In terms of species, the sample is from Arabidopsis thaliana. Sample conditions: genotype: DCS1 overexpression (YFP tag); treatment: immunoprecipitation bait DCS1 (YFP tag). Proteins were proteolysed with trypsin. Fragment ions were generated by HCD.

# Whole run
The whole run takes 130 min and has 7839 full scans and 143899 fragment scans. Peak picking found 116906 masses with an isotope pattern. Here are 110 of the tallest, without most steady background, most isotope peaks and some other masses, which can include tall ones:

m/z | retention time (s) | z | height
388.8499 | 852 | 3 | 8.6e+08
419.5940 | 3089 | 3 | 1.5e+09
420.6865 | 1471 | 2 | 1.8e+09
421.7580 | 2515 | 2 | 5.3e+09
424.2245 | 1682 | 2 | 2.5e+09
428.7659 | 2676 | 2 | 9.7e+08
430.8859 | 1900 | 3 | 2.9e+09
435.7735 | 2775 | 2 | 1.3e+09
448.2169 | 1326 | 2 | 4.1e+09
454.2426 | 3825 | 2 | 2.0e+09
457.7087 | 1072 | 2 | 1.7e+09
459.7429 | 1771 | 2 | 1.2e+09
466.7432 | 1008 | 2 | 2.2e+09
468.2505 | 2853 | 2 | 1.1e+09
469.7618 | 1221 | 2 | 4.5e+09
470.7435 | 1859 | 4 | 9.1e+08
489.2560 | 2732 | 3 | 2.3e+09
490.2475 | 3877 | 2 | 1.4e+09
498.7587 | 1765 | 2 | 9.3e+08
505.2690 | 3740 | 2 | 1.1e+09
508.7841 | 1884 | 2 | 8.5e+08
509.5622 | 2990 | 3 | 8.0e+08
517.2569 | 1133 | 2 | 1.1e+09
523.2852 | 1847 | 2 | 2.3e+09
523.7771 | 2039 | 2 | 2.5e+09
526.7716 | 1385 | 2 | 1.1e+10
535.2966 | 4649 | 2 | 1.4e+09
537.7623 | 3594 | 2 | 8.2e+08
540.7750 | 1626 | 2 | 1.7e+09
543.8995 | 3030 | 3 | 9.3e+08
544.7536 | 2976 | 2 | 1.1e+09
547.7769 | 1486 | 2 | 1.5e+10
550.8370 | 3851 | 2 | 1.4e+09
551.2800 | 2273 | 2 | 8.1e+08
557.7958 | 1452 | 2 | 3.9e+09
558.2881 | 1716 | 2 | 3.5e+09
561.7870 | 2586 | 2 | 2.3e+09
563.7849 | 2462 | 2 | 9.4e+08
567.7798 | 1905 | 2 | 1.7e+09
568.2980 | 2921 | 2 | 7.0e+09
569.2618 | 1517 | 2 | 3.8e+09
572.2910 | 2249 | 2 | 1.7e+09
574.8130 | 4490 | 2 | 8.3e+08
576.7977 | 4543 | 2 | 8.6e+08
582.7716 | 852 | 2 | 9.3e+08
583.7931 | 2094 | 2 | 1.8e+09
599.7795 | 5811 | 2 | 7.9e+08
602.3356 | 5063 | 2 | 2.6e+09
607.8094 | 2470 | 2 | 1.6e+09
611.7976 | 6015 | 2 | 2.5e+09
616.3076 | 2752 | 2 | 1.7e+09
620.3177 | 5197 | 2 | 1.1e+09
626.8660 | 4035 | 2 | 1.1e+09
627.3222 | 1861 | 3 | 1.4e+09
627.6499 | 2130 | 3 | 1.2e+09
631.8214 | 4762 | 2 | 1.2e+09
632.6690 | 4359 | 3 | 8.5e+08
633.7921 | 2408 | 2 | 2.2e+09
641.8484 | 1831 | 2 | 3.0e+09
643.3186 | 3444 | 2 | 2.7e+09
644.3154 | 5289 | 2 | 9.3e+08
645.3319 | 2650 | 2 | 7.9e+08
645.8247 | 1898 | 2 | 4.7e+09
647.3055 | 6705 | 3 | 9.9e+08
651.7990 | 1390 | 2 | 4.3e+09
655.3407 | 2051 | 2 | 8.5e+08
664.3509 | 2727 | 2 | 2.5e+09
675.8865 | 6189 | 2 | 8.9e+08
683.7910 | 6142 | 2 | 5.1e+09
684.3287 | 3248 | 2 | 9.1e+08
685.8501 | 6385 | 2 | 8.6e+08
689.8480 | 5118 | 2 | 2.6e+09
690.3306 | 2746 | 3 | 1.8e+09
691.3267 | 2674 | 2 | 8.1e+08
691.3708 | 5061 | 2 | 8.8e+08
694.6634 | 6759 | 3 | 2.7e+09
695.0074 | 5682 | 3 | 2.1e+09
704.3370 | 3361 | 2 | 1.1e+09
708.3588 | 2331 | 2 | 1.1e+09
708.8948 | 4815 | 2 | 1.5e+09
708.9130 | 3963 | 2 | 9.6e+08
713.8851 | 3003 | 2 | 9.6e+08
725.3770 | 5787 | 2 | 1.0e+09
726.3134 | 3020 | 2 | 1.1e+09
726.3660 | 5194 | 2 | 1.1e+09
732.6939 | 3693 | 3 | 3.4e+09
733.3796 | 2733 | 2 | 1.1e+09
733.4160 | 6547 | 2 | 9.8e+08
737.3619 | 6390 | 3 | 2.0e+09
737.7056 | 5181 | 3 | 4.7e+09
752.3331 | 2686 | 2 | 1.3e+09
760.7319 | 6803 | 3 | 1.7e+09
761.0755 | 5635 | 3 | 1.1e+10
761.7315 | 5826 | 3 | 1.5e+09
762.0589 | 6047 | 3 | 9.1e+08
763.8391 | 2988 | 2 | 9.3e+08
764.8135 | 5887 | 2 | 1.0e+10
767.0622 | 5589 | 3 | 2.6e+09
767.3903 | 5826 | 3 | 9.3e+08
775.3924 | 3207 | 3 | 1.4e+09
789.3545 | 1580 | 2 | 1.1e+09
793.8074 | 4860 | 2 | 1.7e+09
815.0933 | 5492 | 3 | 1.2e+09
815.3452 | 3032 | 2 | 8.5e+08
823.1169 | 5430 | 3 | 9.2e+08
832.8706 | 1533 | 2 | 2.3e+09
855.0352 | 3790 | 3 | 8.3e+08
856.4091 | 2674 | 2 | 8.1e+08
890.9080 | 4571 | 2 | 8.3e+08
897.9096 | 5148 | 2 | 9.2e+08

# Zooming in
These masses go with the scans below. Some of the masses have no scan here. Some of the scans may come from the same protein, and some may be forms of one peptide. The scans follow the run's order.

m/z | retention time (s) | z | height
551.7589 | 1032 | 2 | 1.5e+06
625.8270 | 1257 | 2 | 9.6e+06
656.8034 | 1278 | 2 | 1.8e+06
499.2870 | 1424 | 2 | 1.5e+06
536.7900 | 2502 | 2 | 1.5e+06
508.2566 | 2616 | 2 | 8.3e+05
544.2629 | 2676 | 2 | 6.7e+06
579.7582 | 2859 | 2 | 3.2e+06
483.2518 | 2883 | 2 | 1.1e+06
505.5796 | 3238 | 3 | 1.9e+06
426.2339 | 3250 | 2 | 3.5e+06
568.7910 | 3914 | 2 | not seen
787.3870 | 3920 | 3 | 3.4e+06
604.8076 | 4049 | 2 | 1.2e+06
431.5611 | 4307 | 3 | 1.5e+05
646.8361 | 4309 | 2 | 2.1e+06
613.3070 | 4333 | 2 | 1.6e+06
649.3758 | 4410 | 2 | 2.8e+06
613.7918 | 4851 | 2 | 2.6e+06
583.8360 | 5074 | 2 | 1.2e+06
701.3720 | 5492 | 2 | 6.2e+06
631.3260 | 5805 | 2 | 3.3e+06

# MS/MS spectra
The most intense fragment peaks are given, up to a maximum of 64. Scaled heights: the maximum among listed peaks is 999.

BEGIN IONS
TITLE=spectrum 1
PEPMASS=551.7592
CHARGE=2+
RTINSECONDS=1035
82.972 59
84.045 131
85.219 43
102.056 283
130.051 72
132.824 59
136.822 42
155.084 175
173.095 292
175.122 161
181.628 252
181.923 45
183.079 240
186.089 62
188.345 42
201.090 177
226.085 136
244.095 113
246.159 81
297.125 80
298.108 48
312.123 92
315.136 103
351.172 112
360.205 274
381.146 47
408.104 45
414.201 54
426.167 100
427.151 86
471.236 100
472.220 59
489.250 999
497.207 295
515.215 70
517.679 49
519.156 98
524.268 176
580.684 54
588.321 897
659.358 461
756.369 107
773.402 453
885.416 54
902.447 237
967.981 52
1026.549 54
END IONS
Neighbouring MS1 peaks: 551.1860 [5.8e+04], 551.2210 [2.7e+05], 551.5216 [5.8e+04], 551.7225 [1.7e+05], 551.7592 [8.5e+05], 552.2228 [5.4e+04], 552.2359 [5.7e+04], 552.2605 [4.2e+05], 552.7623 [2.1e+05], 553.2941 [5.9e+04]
Best candidate: EAENAVENAR (0.99)
Annotated peaks: Imm-E-H2O at 84.045; a1 at 102.056; a2 at 173.095; y1 at 175.122; b2-H2O at 183.079; internal NA at 186.089; b2 at 201.090; internal EN-H2O at 226.085; internal EN at 244.095; y2 at 246.159; internal AEN-H2O at 297.125; b3-H2O at 312.123; internal AEN at 315.136; y3 at 360.205; b4-H2O at 426.167; b4-NH3 at 427.151; y4-H2O at 471.236; y4-NH3 at 472.220; y4 at 489.250; b5-H2O at 497.207; b5 at 515.215; y5 at 588.321; y6 at 659.358; y7-NH3 at 756.369; y7 at 773.402; y8-NH3 at 885.416; y8 at 902.447

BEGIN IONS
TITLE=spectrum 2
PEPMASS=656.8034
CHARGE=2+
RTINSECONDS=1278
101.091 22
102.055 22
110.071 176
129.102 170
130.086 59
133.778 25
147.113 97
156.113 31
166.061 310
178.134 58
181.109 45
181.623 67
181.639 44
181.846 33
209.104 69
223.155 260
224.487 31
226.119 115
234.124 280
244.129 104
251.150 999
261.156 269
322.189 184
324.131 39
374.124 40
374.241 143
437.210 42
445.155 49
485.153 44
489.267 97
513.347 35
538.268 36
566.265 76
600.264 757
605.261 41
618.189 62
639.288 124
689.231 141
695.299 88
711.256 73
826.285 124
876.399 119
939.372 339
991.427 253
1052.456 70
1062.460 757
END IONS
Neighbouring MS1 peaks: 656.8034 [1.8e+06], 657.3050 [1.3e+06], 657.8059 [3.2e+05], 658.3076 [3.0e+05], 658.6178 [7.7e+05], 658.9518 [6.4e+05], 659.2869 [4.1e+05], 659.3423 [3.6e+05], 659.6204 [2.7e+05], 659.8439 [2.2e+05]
Best candidate: LHADEEEDINK (0.99)
Annotated peaks: Imm-E at 102.055; Imm-H at 110.071; y1-H2O at 129.102; y1-NH3 at 130.086; y1 at 147.113; internal HA-CO at 181.109; internal HA at 209.104; a2 at 223.155; y2-NH3 at 244.129; b2 at 251.150; y2 at 261.156; b3 at 322.189; internal HAD at 324.131; y3 at 374.241; b4 at 437.210; internal ADEE at 445.155; y4 at 489.267; b5 at 566.265; y10++ at 600.264; b6 at 695.299; y7 at 876.399; b8 at 939.372; y8 at 991.427; b9 at 1052.456; y9 at 1062.460

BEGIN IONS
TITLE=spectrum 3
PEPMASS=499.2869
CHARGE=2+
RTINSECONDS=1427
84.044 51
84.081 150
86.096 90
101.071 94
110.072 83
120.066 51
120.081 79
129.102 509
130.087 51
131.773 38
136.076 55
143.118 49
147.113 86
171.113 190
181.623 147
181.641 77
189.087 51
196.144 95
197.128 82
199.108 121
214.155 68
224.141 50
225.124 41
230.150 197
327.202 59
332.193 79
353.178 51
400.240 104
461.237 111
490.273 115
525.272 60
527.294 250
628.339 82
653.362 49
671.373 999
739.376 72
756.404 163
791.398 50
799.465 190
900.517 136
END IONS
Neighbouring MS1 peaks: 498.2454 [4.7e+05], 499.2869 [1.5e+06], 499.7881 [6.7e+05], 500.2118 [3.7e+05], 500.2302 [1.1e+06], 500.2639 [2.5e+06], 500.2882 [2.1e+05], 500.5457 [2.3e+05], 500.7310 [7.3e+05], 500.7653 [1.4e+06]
Best candidate: PTKPIEGQK (0.99)
Annotated peaks: Imm-E-H2O at 84.044; Imm-K-NH3 at 84.081; Imm-L/I at 86.096; Imm-Q at 101.071; y1-H2O at 129.102; y1-NH3 at 130.087; y1 at 147.113; a2 at 171.113; b2 at 199.108; internal TK at 230.150; b3 at 327.202; y3 at 332.193; y7++ at 400.240; y4 at 461.237; y6-H2O at 653.362; y6 at 671.373; y7 at 799.465; y8 at 900.517

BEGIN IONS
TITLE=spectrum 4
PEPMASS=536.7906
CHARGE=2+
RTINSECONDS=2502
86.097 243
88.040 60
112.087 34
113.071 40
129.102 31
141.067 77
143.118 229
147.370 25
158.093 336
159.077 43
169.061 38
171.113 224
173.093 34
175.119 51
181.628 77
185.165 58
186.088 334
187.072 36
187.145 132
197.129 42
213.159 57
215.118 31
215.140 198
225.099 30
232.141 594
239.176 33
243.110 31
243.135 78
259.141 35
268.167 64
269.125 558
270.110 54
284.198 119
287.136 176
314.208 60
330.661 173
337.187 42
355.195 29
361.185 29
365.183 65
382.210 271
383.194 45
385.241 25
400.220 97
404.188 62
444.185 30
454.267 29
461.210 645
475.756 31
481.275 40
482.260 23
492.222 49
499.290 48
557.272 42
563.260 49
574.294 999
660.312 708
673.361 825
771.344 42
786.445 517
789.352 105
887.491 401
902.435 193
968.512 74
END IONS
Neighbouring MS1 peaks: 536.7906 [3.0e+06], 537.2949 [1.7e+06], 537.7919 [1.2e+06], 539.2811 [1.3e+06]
Best candidate: NATLVLGGDGR (0.99)
Annotated peaks: Imm-L/I at 86.097; Imm-D at 88.040; Imm-R-NH3 at 112.087; internal LG-CO at 143.118; a2 at 158.093; b2-NH3 at 169.061; internal LG at 171.113; internal AT at 173.093; y1 at 175.119; internal LV-CO at 185.165; b2 at 186.088; internal TL-CO at 187.145; internal TL-H2O at 197.129; internal LV at 213.159; y2-NH3 at 215.118; internal TL at 215.140; y2 at 232.141; a3 at 259.141; b3-H2O at 269.125; b3-NH3 at 270.110; b3 at 287.136; internal TLV at 314.208; y7++ at 337.187; b4-H2O at 382.210; b4-NH3 at 383.194; b4 at 400.220; y4 at 404.188; y5-NH3 at 444.185; y5 at 461.210; b5-H2O at 481.275; b5-NH3 at 482.260; b5 at 499.290; y6-NH3 at 557.272; y6 at 574.294; y7 at 673.361; y8 at 786.445; y9 at 887.491

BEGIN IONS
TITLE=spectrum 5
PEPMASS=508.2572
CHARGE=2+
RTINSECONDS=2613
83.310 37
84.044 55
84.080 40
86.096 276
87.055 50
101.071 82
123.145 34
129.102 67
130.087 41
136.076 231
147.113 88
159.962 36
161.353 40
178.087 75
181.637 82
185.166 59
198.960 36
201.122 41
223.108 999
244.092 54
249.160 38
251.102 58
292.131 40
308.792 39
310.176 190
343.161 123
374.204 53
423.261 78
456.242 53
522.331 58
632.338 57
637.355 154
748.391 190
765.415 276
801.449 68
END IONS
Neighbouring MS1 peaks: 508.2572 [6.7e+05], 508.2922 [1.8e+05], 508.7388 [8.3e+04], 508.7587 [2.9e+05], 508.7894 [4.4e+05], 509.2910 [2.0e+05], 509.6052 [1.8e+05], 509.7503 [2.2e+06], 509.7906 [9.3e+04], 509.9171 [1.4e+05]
Best candidate: SYQDVIYK (0.99)
Annotated peaks: Imm-Q-NH3 at 84.044; Imm-K-NH3 at 84.080; Imm-L/I at 86.096; Imm-Q at 101.071; y1-H2O at 129.102; y1-NH3 at 130.087; Imm-Y at 136.076; y1 at 147.113; a2 at 223.108; internal QD at 244.092; b2 at 251.102; internal YQ at 292.131; y2 at 310.176; internal QDV at 343.161; y6-H2O++ at 374.204; y3 at 423.261; internal QDVI at 456.242; y4 at 522.331; y5 at 637.355; y6-NH3 at 748.391; y6 at 765.415

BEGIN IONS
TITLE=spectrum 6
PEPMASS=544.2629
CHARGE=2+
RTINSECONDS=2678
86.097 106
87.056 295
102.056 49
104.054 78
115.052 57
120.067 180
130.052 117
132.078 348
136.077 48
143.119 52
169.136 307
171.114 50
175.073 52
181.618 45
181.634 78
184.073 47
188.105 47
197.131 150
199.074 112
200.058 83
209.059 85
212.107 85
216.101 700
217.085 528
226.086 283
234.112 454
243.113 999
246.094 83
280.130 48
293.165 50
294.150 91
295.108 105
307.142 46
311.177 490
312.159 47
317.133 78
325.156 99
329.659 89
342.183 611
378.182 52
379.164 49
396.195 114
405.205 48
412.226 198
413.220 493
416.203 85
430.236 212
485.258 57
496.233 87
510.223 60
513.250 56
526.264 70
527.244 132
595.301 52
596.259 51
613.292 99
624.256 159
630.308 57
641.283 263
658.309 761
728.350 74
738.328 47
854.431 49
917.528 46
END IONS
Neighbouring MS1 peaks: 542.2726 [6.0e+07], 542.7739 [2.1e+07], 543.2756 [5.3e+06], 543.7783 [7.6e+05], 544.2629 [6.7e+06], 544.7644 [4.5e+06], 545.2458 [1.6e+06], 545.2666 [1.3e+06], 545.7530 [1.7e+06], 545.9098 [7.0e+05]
Best candidate: none found

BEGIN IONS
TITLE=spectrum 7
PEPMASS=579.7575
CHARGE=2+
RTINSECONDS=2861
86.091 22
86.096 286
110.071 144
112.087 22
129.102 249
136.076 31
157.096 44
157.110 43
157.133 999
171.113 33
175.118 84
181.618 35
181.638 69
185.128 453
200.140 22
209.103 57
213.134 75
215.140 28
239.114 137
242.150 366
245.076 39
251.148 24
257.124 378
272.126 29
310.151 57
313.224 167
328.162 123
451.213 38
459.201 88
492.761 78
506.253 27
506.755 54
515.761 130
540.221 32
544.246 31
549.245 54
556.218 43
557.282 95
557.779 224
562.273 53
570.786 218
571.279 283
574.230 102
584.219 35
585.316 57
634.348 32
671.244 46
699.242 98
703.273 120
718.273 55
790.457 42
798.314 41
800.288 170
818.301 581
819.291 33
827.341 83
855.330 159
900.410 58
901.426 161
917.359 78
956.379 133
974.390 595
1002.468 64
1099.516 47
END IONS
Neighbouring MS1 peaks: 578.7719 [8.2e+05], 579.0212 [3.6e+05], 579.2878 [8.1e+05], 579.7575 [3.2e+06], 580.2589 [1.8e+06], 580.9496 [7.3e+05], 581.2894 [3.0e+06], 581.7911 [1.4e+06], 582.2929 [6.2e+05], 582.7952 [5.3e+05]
Best candidate: ALGVDEDMAHT (0.99)
Annotated peaks: Imm-L/I at 86.096; Imm-H at 110.071; internal GV-CO at 129.102; internal GV at 157.096; a2 at 157.133; internal LG at 171.113; b2 at 185.128; internal AH at 209.103; y2-H2O at 239.114; b3 at 242.150; internal DE at 245.076; y2 at 257.124; internal GVD at 272.126; y3-H2O at 310.151; y3 at 328.162; y4 at 459.201; y5-H2O at 556.218; y5 at 574.230; y6 at 703.273; y7-H2O at 800.288; y7 at 818.301; y8 at 917.359; y9-H2O at 956.379; y9 at 974.390

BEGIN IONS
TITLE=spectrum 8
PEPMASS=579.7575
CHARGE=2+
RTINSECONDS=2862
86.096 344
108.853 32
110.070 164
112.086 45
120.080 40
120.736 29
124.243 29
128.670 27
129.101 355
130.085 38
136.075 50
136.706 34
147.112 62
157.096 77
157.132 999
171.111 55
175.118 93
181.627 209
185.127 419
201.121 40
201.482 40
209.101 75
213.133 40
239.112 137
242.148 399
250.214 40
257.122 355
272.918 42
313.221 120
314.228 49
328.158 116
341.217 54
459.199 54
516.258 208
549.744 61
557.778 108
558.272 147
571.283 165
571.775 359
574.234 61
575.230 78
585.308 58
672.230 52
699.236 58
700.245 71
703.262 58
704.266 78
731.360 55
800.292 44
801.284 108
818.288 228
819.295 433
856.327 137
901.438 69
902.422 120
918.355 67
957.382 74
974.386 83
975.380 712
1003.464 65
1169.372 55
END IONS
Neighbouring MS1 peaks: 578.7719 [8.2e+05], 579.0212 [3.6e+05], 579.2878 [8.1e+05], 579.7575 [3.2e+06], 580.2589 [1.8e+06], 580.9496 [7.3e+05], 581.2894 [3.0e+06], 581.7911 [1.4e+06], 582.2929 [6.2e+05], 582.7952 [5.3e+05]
Same precursor as scan 7 and at about the same time. The peaks in common include scan 7's b3, y2, y3, y4, y5, y6, y7 and y9.
Best candidate: ALGVDEDMAHT (0.99)
Annotated peaks: Imm-L/I at 86.096; Imm-H at 110.070; internal GV-CO at 129.101; internal GV at 157.096; a2 at 157.132; internal LG at 171.111; b2 at 185.127; internal AH at 209.101; y2-H2O at 239.112; b3 at 242.148; y2 at 257.122; a4 at 313.221; y3 at 328.158; b4 at 341.217; y4 at 459.199; y5 at 574.234; y6 at 703.262; y7-H2O at 800.292; y7 at 818.288; y9 at 974.386

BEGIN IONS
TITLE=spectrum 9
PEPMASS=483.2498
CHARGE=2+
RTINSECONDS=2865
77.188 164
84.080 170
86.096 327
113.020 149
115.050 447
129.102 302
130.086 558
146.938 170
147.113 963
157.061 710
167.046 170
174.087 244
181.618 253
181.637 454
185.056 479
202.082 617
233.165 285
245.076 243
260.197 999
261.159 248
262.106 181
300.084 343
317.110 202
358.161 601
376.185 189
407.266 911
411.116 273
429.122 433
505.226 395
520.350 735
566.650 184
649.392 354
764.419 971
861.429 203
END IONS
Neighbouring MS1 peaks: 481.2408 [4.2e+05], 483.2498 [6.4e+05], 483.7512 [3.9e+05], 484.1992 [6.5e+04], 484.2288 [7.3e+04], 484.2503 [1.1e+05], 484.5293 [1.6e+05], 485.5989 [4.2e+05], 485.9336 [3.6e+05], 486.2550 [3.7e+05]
Best candidate: SNDEIFIK (0.99)
Annotated peaks: Imm-K-NH3 at 84.080; Imm-L/I at 86.096; y1-H2O at 129.102; y1-NH3 at 130.086; y1 at 147.113; a2 at 174.087; b2-NH3 at 185.056; b2 at 202.082; internal IF-CO at 233.165; internal DE at 245.076; y2 at 260.197; internal IF at 261.159; b3-NH3 at 300.084; b3 at 317.110; internal DEI at 358.161; y3 at 407.266; b4-NH3 at 429.122; internal DEIF at 505.226; y4 at 520.350; y5 at 649.392; y6 at 764.419; y7-NH3 at 861.429

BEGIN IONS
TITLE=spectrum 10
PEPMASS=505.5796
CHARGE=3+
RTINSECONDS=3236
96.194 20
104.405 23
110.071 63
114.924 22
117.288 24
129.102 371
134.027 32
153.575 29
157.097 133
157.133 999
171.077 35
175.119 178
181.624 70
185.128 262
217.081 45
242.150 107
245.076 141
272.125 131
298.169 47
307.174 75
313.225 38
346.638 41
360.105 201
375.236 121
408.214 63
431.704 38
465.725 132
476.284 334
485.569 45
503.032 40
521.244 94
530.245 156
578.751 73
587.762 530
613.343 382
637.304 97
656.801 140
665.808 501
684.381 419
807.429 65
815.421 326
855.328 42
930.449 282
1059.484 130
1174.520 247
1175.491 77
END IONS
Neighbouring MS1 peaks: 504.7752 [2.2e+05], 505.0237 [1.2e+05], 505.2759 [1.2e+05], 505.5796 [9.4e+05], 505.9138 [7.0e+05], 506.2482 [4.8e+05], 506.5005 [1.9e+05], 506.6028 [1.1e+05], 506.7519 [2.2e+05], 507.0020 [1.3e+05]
Compared with scan 7, this peptide measures about 356.22 Da heavier. Shared peaks include that scan's b2 and b3. Moved by the same mass: scan 7's y2 to 613.343 (y5 here), y3 to 684.381 (y6 here), y4 to 815.421 (y7 here), y5 to 930.449 (y8 here), y6 to 1059.484 (y9 here).
Best candidate: ALGVDEDMAHTSIR (0.99)
Annotated peaks: Imm-H at 110.071; internal GV-CO at 129.102; internal GV at 157.097; a2 at 157.133; y1 at 175.119; b2 at 185.128; internal DE-CO at 217.081; b3 at 242.150; internal DE at 245.076; internal GVD at 272.125; y5-H2O++ at 298.169; y5++ at 307.174; internal DED at 360.105; y3 at 375.236; y7++ at 408.214; y8++ at 465.725; y4 at 476.284; y9-H2O++ at 521.244; y9++ at 530.245; y10++ at 587.762; y5 at 613.343; y12-H2O++ at 656.801; y12++ at 665.808; y6 at 684.381; y7 at 815.421; y8 at 930.449; y9 at 1059.484; y10 at 1174.520

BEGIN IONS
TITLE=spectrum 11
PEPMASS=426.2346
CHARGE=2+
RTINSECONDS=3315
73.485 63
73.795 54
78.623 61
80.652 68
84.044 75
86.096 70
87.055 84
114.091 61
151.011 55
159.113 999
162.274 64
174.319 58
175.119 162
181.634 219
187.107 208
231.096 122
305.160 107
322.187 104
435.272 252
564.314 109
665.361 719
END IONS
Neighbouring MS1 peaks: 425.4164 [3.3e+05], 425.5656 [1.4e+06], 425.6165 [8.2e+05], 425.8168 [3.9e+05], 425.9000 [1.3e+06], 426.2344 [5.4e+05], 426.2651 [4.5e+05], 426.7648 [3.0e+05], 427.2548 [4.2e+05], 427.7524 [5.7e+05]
Best candidate: SVTELFR (0.99)
Annotated peaks: Imm-E-H2O at 84.044; Imm-L/I at 86.096; a2 at 159.113; y1 at 175.119; b2 at 187.107; internal TE at 231.096; y2-NH3 at 305.160; y2 at 322.187; y3 at 435.272; y4 at 564.314; y5 at 665.361

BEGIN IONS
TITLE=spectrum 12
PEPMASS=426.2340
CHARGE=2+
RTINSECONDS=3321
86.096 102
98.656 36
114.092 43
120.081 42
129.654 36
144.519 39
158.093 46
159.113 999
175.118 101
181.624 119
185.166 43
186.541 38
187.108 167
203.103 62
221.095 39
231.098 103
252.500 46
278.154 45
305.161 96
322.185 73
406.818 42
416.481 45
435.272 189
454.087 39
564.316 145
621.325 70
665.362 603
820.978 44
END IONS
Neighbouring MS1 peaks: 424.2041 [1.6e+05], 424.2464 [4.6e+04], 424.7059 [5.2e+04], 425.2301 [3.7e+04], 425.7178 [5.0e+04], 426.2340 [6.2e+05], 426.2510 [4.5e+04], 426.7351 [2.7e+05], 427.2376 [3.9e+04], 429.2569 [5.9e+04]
Same precursor as scan 11 and at about the same time. Shared peaks include that scan's b2, y1, y2, y3, y4 and y5.
Best candidate: SVTELFR (0.99)
Annotated peaks: Imm-L/I at 86.096; Imm-F at 120.081; y1-NH3 at 158.093; a2 at 159.113; y1 at 175.118; b2 at 187.108; internal TE-CO at 203.103; internal TE at 231.098; y2-NH3 at 305.161; y2 at 322.185; y3 at 435.272; y4 at 564.316; y5 at 665.362

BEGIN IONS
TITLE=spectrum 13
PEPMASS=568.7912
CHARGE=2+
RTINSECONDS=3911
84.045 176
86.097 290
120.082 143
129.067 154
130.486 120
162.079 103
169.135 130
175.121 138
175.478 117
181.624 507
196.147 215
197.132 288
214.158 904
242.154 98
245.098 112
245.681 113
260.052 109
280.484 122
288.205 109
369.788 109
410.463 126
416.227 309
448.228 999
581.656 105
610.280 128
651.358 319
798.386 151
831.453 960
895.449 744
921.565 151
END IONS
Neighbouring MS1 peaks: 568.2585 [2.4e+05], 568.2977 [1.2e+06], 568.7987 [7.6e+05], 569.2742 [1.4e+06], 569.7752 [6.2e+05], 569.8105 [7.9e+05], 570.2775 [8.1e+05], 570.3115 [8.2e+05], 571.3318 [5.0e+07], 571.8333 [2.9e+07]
Best candidate: QIPM(+15.99)SFLER (0.98)
Annotated peaks: Imm-E-H2O at 84.045; Imm-L/I at 86.097; Imm-F at 120.082; y1 at 175.121; a2 at 214.158; b2 at 242.154; internal PM(+15.99) at 245.098; y7-CH4SO++ at 416.227; y7++ at 448.228; y5 at 651.358; y6 at 798.386; y7-CH4SO at 831.453; y7 at 895.449

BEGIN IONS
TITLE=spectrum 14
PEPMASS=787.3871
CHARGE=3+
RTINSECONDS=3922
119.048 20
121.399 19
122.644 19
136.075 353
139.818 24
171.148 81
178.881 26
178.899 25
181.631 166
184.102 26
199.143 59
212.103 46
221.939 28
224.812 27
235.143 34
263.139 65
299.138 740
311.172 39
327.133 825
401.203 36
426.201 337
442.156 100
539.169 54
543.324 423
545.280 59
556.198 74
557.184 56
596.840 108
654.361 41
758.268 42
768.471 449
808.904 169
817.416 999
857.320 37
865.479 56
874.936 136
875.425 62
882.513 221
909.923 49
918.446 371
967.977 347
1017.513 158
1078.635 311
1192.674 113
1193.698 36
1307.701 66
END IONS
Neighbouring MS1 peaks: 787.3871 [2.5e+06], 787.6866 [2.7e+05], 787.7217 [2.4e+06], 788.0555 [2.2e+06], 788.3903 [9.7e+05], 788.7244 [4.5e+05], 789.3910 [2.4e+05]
Best candidate: YYVVSDPNDDNPVNPKPGTLR (0.99)
Annotated peaks: Imm-Y at 136.075; internal VV-CO at 171.148; internal VV at 199.143; internal PN at 212.103; internal YV-CO at 235.143; internal YV at 263.139; a2 at 299.138; internal NPV at 311.172; b2 at 327.133; internal VVSD at 401.203; b3 at 426.201; internal DPND at 442.156; y5 at 543.324; internal PNDDN at 556.198; y11++ at 596.840; y12++ at 654.361; y7 at 768.471; y15-NH3++ at 808.904; y15++ at 817.416; y8-NH3 at 865.479; y16++ at 874.936; y8 at 882.513; y17-NH3++ at 909.923; y17++ at 918.446; y18++ at 967.977; y19++ at 1017.513; y10 at 1078.635; y11 at 1192.674; y12 at 1307.701

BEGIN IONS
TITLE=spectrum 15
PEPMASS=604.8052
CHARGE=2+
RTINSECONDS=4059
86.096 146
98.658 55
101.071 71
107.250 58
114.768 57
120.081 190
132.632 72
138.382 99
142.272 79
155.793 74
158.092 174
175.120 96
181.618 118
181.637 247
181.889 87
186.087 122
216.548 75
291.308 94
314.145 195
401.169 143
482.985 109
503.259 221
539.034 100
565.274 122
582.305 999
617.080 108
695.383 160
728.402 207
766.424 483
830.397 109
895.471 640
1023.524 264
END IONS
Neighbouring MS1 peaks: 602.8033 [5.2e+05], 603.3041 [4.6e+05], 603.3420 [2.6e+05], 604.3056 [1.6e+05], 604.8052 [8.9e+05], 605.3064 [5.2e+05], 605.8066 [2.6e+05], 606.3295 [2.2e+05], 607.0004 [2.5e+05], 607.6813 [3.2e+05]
Best candidate: NAQEAIPYFR (0.99)
Annotated peaks: Imm-L/I at 86.096; Imm-Q at 101.071; Imm-F at 120.081; a2 at 158.092; y1 at 175.120; b2 at 186.087; b3 at 314.145; y8-H2O++ at 503.259; y4-NH3 at 565.274; y4 at 582.305; y5 at 695.383; y6 at 766.424; y7 at 895.471; y8 at 1023.524

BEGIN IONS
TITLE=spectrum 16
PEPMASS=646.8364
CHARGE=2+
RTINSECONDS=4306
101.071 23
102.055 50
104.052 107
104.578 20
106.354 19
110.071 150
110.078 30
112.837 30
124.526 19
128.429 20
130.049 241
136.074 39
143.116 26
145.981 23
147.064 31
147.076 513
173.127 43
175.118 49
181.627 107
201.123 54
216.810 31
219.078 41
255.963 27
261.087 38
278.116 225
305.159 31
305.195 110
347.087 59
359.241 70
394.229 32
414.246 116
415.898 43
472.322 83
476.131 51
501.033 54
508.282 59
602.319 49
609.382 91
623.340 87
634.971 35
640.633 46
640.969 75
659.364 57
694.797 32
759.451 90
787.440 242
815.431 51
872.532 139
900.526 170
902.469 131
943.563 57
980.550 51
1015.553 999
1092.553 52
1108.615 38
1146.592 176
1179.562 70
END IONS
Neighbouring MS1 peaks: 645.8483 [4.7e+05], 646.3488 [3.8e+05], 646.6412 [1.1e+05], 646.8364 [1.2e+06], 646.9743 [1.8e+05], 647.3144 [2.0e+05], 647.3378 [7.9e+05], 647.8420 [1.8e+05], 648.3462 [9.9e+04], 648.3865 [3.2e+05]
Best candidate: ISGRPLYLDMQ (0.99)
Annotated peaks: Imm-Q at 101.071; Imm-M at 104.052; y1-NH3 at 130.049; Imm-Y at 136.074; y1 at 147.076; a2 at 173.127; b2 at 201.123; y2-NH3 at 261.087; y2 at 278.116; b7++ at 394.229; b4 at 414.246; b9++ at 508.282; internal PLYLD at 602.319; a7 at 759.451; b7 at 787.440; a8 at 872.532; b8 at 900.526; b9 at 1015.553; y9 at 1092.553; b10 at 1146.592; y10 at 1179.562

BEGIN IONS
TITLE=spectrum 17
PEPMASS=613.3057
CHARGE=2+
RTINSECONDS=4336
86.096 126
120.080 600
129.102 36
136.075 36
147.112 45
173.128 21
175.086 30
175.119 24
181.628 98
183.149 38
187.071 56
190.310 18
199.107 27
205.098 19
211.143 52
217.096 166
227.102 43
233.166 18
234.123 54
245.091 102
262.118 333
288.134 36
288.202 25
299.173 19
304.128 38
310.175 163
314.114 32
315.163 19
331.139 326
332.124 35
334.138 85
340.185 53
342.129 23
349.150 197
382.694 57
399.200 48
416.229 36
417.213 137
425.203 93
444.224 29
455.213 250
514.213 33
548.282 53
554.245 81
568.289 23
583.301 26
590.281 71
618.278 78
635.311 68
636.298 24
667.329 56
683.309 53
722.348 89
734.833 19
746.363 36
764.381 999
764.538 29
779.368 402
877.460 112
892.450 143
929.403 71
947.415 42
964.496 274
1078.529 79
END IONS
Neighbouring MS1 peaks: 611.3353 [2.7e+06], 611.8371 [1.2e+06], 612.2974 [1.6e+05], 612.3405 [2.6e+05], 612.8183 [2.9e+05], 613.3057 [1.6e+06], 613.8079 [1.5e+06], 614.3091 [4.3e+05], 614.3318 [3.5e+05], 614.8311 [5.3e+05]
Best candidate: FNSLPLEDYK (0.99)
Annotated peaks: Imm-L/I at 86.096; Imm-F at 120.080; y1-H2O at 129.102; Imm-Y at 136.075; y1 at 147.112; internal LP-CO at 183.149; internal LP at 211.143; a2 at 234.123; b2-NH3 at 245.091; b2 at 262.118; y2 at 310.175; internal NSL at 315.163; b3-H2O at 331.139; b3-NH3 at 332.124; internal PLE at 340.185; b3 at 349.150; y6++ at 382.694; y3 at 425.203; b4-H2O at 444.224; internal PLED at 455.213; y4 at 554.245; internal PLEDY at 618.278; y5 at 667.329; y6-H2O at 746.363; y6 at 764.381; y7 at 877.460; y8 at 964.496; y9 at 1078.529

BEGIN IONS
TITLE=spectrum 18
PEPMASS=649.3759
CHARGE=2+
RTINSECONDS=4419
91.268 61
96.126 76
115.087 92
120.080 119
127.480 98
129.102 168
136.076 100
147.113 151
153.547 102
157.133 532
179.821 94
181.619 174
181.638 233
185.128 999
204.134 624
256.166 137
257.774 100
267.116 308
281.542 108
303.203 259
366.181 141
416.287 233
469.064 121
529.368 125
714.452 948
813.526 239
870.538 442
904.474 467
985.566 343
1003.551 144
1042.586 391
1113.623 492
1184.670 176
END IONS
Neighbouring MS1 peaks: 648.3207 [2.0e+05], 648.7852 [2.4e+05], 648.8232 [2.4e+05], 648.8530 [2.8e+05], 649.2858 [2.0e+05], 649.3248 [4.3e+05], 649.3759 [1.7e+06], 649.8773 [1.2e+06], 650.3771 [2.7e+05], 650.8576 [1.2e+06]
Best candidate: IAAGN(+0.98)GVGQILVGK (0.99)
Annotated peaks: y1-H2O at 129.102; y1 at 147.113; a2 at 157.133; b2 at 185.128; y2 at 204.134; b3 at 256.166; y3 at 303.203; y4 at 416.287; y5 at 529.368; y7 at 714.452; y8 at 813.526; y9 at 870.538; y10 at 985.566; y11 at 1042.586; y12 at 1113.623; y13 at 1184.670

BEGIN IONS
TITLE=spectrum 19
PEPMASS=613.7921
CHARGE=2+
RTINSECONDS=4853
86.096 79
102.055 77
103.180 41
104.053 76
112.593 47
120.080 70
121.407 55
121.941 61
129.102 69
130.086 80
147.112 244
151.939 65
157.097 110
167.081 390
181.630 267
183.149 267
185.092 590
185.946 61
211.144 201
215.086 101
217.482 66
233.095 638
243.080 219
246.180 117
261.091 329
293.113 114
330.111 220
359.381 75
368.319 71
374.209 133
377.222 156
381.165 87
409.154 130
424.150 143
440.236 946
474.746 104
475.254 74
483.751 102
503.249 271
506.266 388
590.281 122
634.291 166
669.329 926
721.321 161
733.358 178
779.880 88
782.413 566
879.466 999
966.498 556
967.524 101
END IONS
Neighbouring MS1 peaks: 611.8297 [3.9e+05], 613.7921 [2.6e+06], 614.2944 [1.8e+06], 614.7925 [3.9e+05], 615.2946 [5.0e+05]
Best candidate: EMSPLYEMVK (0.99)
Annotated peaks: Imm-L/I at 86.096; a1 at 102.055; Imm-M at 104.053; y1-H2O at 129.102; y1-NH3 at 130.086; y1 at 147.112; internal SP-CO at 157.097; internal SP-H2O at 167.081; internal PL-CO at 183.149; internal SP at 185.092; internal PL at 211.144; a2 at 233.095; b2-H2O at 243.080; y2 at 246.180; b2 at 261.091; internal YE at 293.113; b3-H2O at 330.111; internal PLY at 374.209; y3 at 377.222; y7++ at 440.236; y8-H2O++ at 474.746; y8++ at 483.751; internal PLYE at 503.249; y4 at 506.266; internal PLYEM at 634.291; y5 at 669.329; b6 at 721.321; internal PLYEMV at 733.358; y6 at 782.413; y7 at 879.466; y8 at 966.498

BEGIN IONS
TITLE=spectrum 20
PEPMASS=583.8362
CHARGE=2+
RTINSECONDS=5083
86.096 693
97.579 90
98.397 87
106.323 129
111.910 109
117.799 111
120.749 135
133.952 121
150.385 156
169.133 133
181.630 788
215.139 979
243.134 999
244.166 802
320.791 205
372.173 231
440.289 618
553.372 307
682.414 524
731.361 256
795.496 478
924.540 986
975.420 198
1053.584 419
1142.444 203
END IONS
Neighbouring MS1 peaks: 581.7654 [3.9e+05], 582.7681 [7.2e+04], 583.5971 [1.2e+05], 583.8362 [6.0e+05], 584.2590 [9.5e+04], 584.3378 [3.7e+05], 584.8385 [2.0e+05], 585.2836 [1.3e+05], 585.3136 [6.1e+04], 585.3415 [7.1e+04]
Best candidate: IEEIELPVPK (0.99)
Annotated peaks: Imm-L/I at 86.096; a2 at 215.139; b2 at 243.134; y2 at 244.166; b3 at 372.173; y4 at 440.289; y5 at 553.372; y6 at 682.414; y7 at 795.496; y8 at 924.540; y9 at 1053.584

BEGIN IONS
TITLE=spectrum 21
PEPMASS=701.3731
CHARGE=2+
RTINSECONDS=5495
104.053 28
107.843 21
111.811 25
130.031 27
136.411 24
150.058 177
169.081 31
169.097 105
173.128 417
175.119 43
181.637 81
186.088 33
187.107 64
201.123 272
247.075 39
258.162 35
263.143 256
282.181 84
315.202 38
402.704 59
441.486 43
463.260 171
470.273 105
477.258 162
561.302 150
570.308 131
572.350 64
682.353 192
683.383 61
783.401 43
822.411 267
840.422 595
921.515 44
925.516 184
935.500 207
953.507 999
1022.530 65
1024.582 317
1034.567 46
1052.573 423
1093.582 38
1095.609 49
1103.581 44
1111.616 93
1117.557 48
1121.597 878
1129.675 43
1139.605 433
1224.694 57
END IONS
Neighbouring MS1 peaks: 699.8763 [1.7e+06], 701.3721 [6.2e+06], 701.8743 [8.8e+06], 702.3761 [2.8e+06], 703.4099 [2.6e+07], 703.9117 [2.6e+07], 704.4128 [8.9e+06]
Best candidate: EAIRPDTGLVSIM (0.99)
Annotated peaks: Imm-M at 104.053; y1 at 150.058; internal VS-H2O at 169.097; internal SI-CO at 173.128; internal VS at 187.107; internal SI at 201.123; y2 at 263.143; b4 at 470.273; b9++ at 477.258; b11-H2O++ at 561.302; b11++ at 570.308; b6 at 682.353; b7 at 783.401; b8-H2O at 822.411; b8 at 840.422; a9 at 925.516; b9-H2O at 935.500; b9 at 953.507; a10 at 1024.582; b10-H2O at 1034.567; b10 at 1052.573; a11 at 1111.616; b11-H2O at 1121.597; b11 at 1139.605

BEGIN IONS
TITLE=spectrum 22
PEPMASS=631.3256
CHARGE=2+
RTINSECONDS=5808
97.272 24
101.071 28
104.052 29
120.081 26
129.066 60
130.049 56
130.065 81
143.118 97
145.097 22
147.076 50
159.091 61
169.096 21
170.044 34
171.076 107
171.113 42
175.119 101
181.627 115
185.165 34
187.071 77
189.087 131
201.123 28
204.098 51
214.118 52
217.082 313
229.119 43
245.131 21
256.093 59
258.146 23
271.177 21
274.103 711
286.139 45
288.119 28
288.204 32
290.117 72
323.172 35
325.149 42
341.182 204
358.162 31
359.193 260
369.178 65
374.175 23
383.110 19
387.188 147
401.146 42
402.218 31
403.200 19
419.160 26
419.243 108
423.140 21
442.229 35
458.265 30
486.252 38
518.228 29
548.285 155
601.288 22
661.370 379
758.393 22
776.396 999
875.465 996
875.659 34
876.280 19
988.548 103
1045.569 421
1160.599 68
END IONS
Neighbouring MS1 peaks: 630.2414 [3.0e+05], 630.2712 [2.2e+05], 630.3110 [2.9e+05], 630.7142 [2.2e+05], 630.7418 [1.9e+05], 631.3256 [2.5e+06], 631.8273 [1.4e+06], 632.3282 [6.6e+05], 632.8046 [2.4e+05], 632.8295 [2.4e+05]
Best candidate: TDGLVDLEMLR (0.99)
Annotated peaks: Imm-M at 104.052; internal GL-CO at 143.118; internal GL at 171.113; y1 at 175.119; a2 at 189.087; internal DL-CO at 201.123; b2 at 217.082; internal DL at 229.119; internal ML at 245.131; b3-H2O at 256.093; y2-NH3 at 271.177; b3 at 274.103; internal DGL at 286.139; y2 at 288.204; internal DLE at 358.162; a4 at 359.193; b4-H2O at 369.178; internal LEM at 374.175; b4 at 387.188; y3-NH3 at 402.218; y3 at 419.243; b5 at 486.252; y4 at 548.285; b6 at 601.288; y5 at 661.370; y6-H2O at 758.393; y6 at 776.396; y7 at 875.465; y8 at 988.548; y9 at 1045.569; y10 at 1160.599

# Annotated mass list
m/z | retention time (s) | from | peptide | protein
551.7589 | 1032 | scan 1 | EAENAVENAR | NIFS1
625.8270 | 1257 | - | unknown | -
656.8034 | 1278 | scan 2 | LHADEEEDINK | B''BETA (or a close relative)
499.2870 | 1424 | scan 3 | PTKPIEGQK | PGMP
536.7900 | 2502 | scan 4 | NATLVLGGDGR | PGMP
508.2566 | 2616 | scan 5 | SYQDVIYK | PRMT12
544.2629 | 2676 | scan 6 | unknown | -
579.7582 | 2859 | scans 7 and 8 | ALGVDEDMAHT | NIFS1
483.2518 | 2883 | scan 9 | SNDEIFIK | RGGA
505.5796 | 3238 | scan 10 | ALGVDEDMAHTSIR | NIFS1
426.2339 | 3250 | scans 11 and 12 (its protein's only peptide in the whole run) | SVTELFR | hypothetical protein (A0A7G2ED76) (rests on one peptide)
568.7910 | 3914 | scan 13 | QIPM(+15.99)SFLER | VAMP721
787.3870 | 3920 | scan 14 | YYVVSDPNDDNPVNPKPGTLR | At5g48900
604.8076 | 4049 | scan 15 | NAQEAIPYFR | PGMP
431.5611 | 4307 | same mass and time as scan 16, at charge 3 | ISGRPLYLDMQ | NIFS1
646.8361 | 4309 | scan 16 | ISGRPLYLDMQ | NIFS1
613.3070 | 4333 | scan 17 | FNSLPLEDYK | PGMP
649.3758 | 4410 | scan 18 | IAAGN(+0.98)GVGQILVGK | PGMP
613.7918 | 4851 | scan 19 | EMSPLYEMVK | NIFS1
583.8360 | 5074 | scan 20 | IEEIELPVPK | PRMT12
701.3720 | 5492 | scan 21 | EAIRPDTGLVSIM | NIFS1
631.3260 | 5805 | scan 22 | TDGLVDLEMLR | NIFS1

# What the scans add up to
- Scans 1, 7, 8, 10, 16, 19, 21 and 22: 7 peptides of Cysteine desulfurase, mitochondrial (NIFS1, O49543). These scans cover residues 50-60, 94-103, 176-199, 390-403 and 431-440 of its 453 residues.
- Scans 3, 4, 15, 17 and 18: 5 peptides of Phosphoglucomutase, chloroplastic (PGMP, Q9SCY0). These scans cover residues 73-81, 108-128, 141-154 and 373-382 of its 623 residues.
- Scans 5 and 20: 2 peptides of Probable protein arginine N-methyltransferase 1.2 (PRMT12, O82210). These scans cover residues 70-77 and 141-150 of its 366 residues.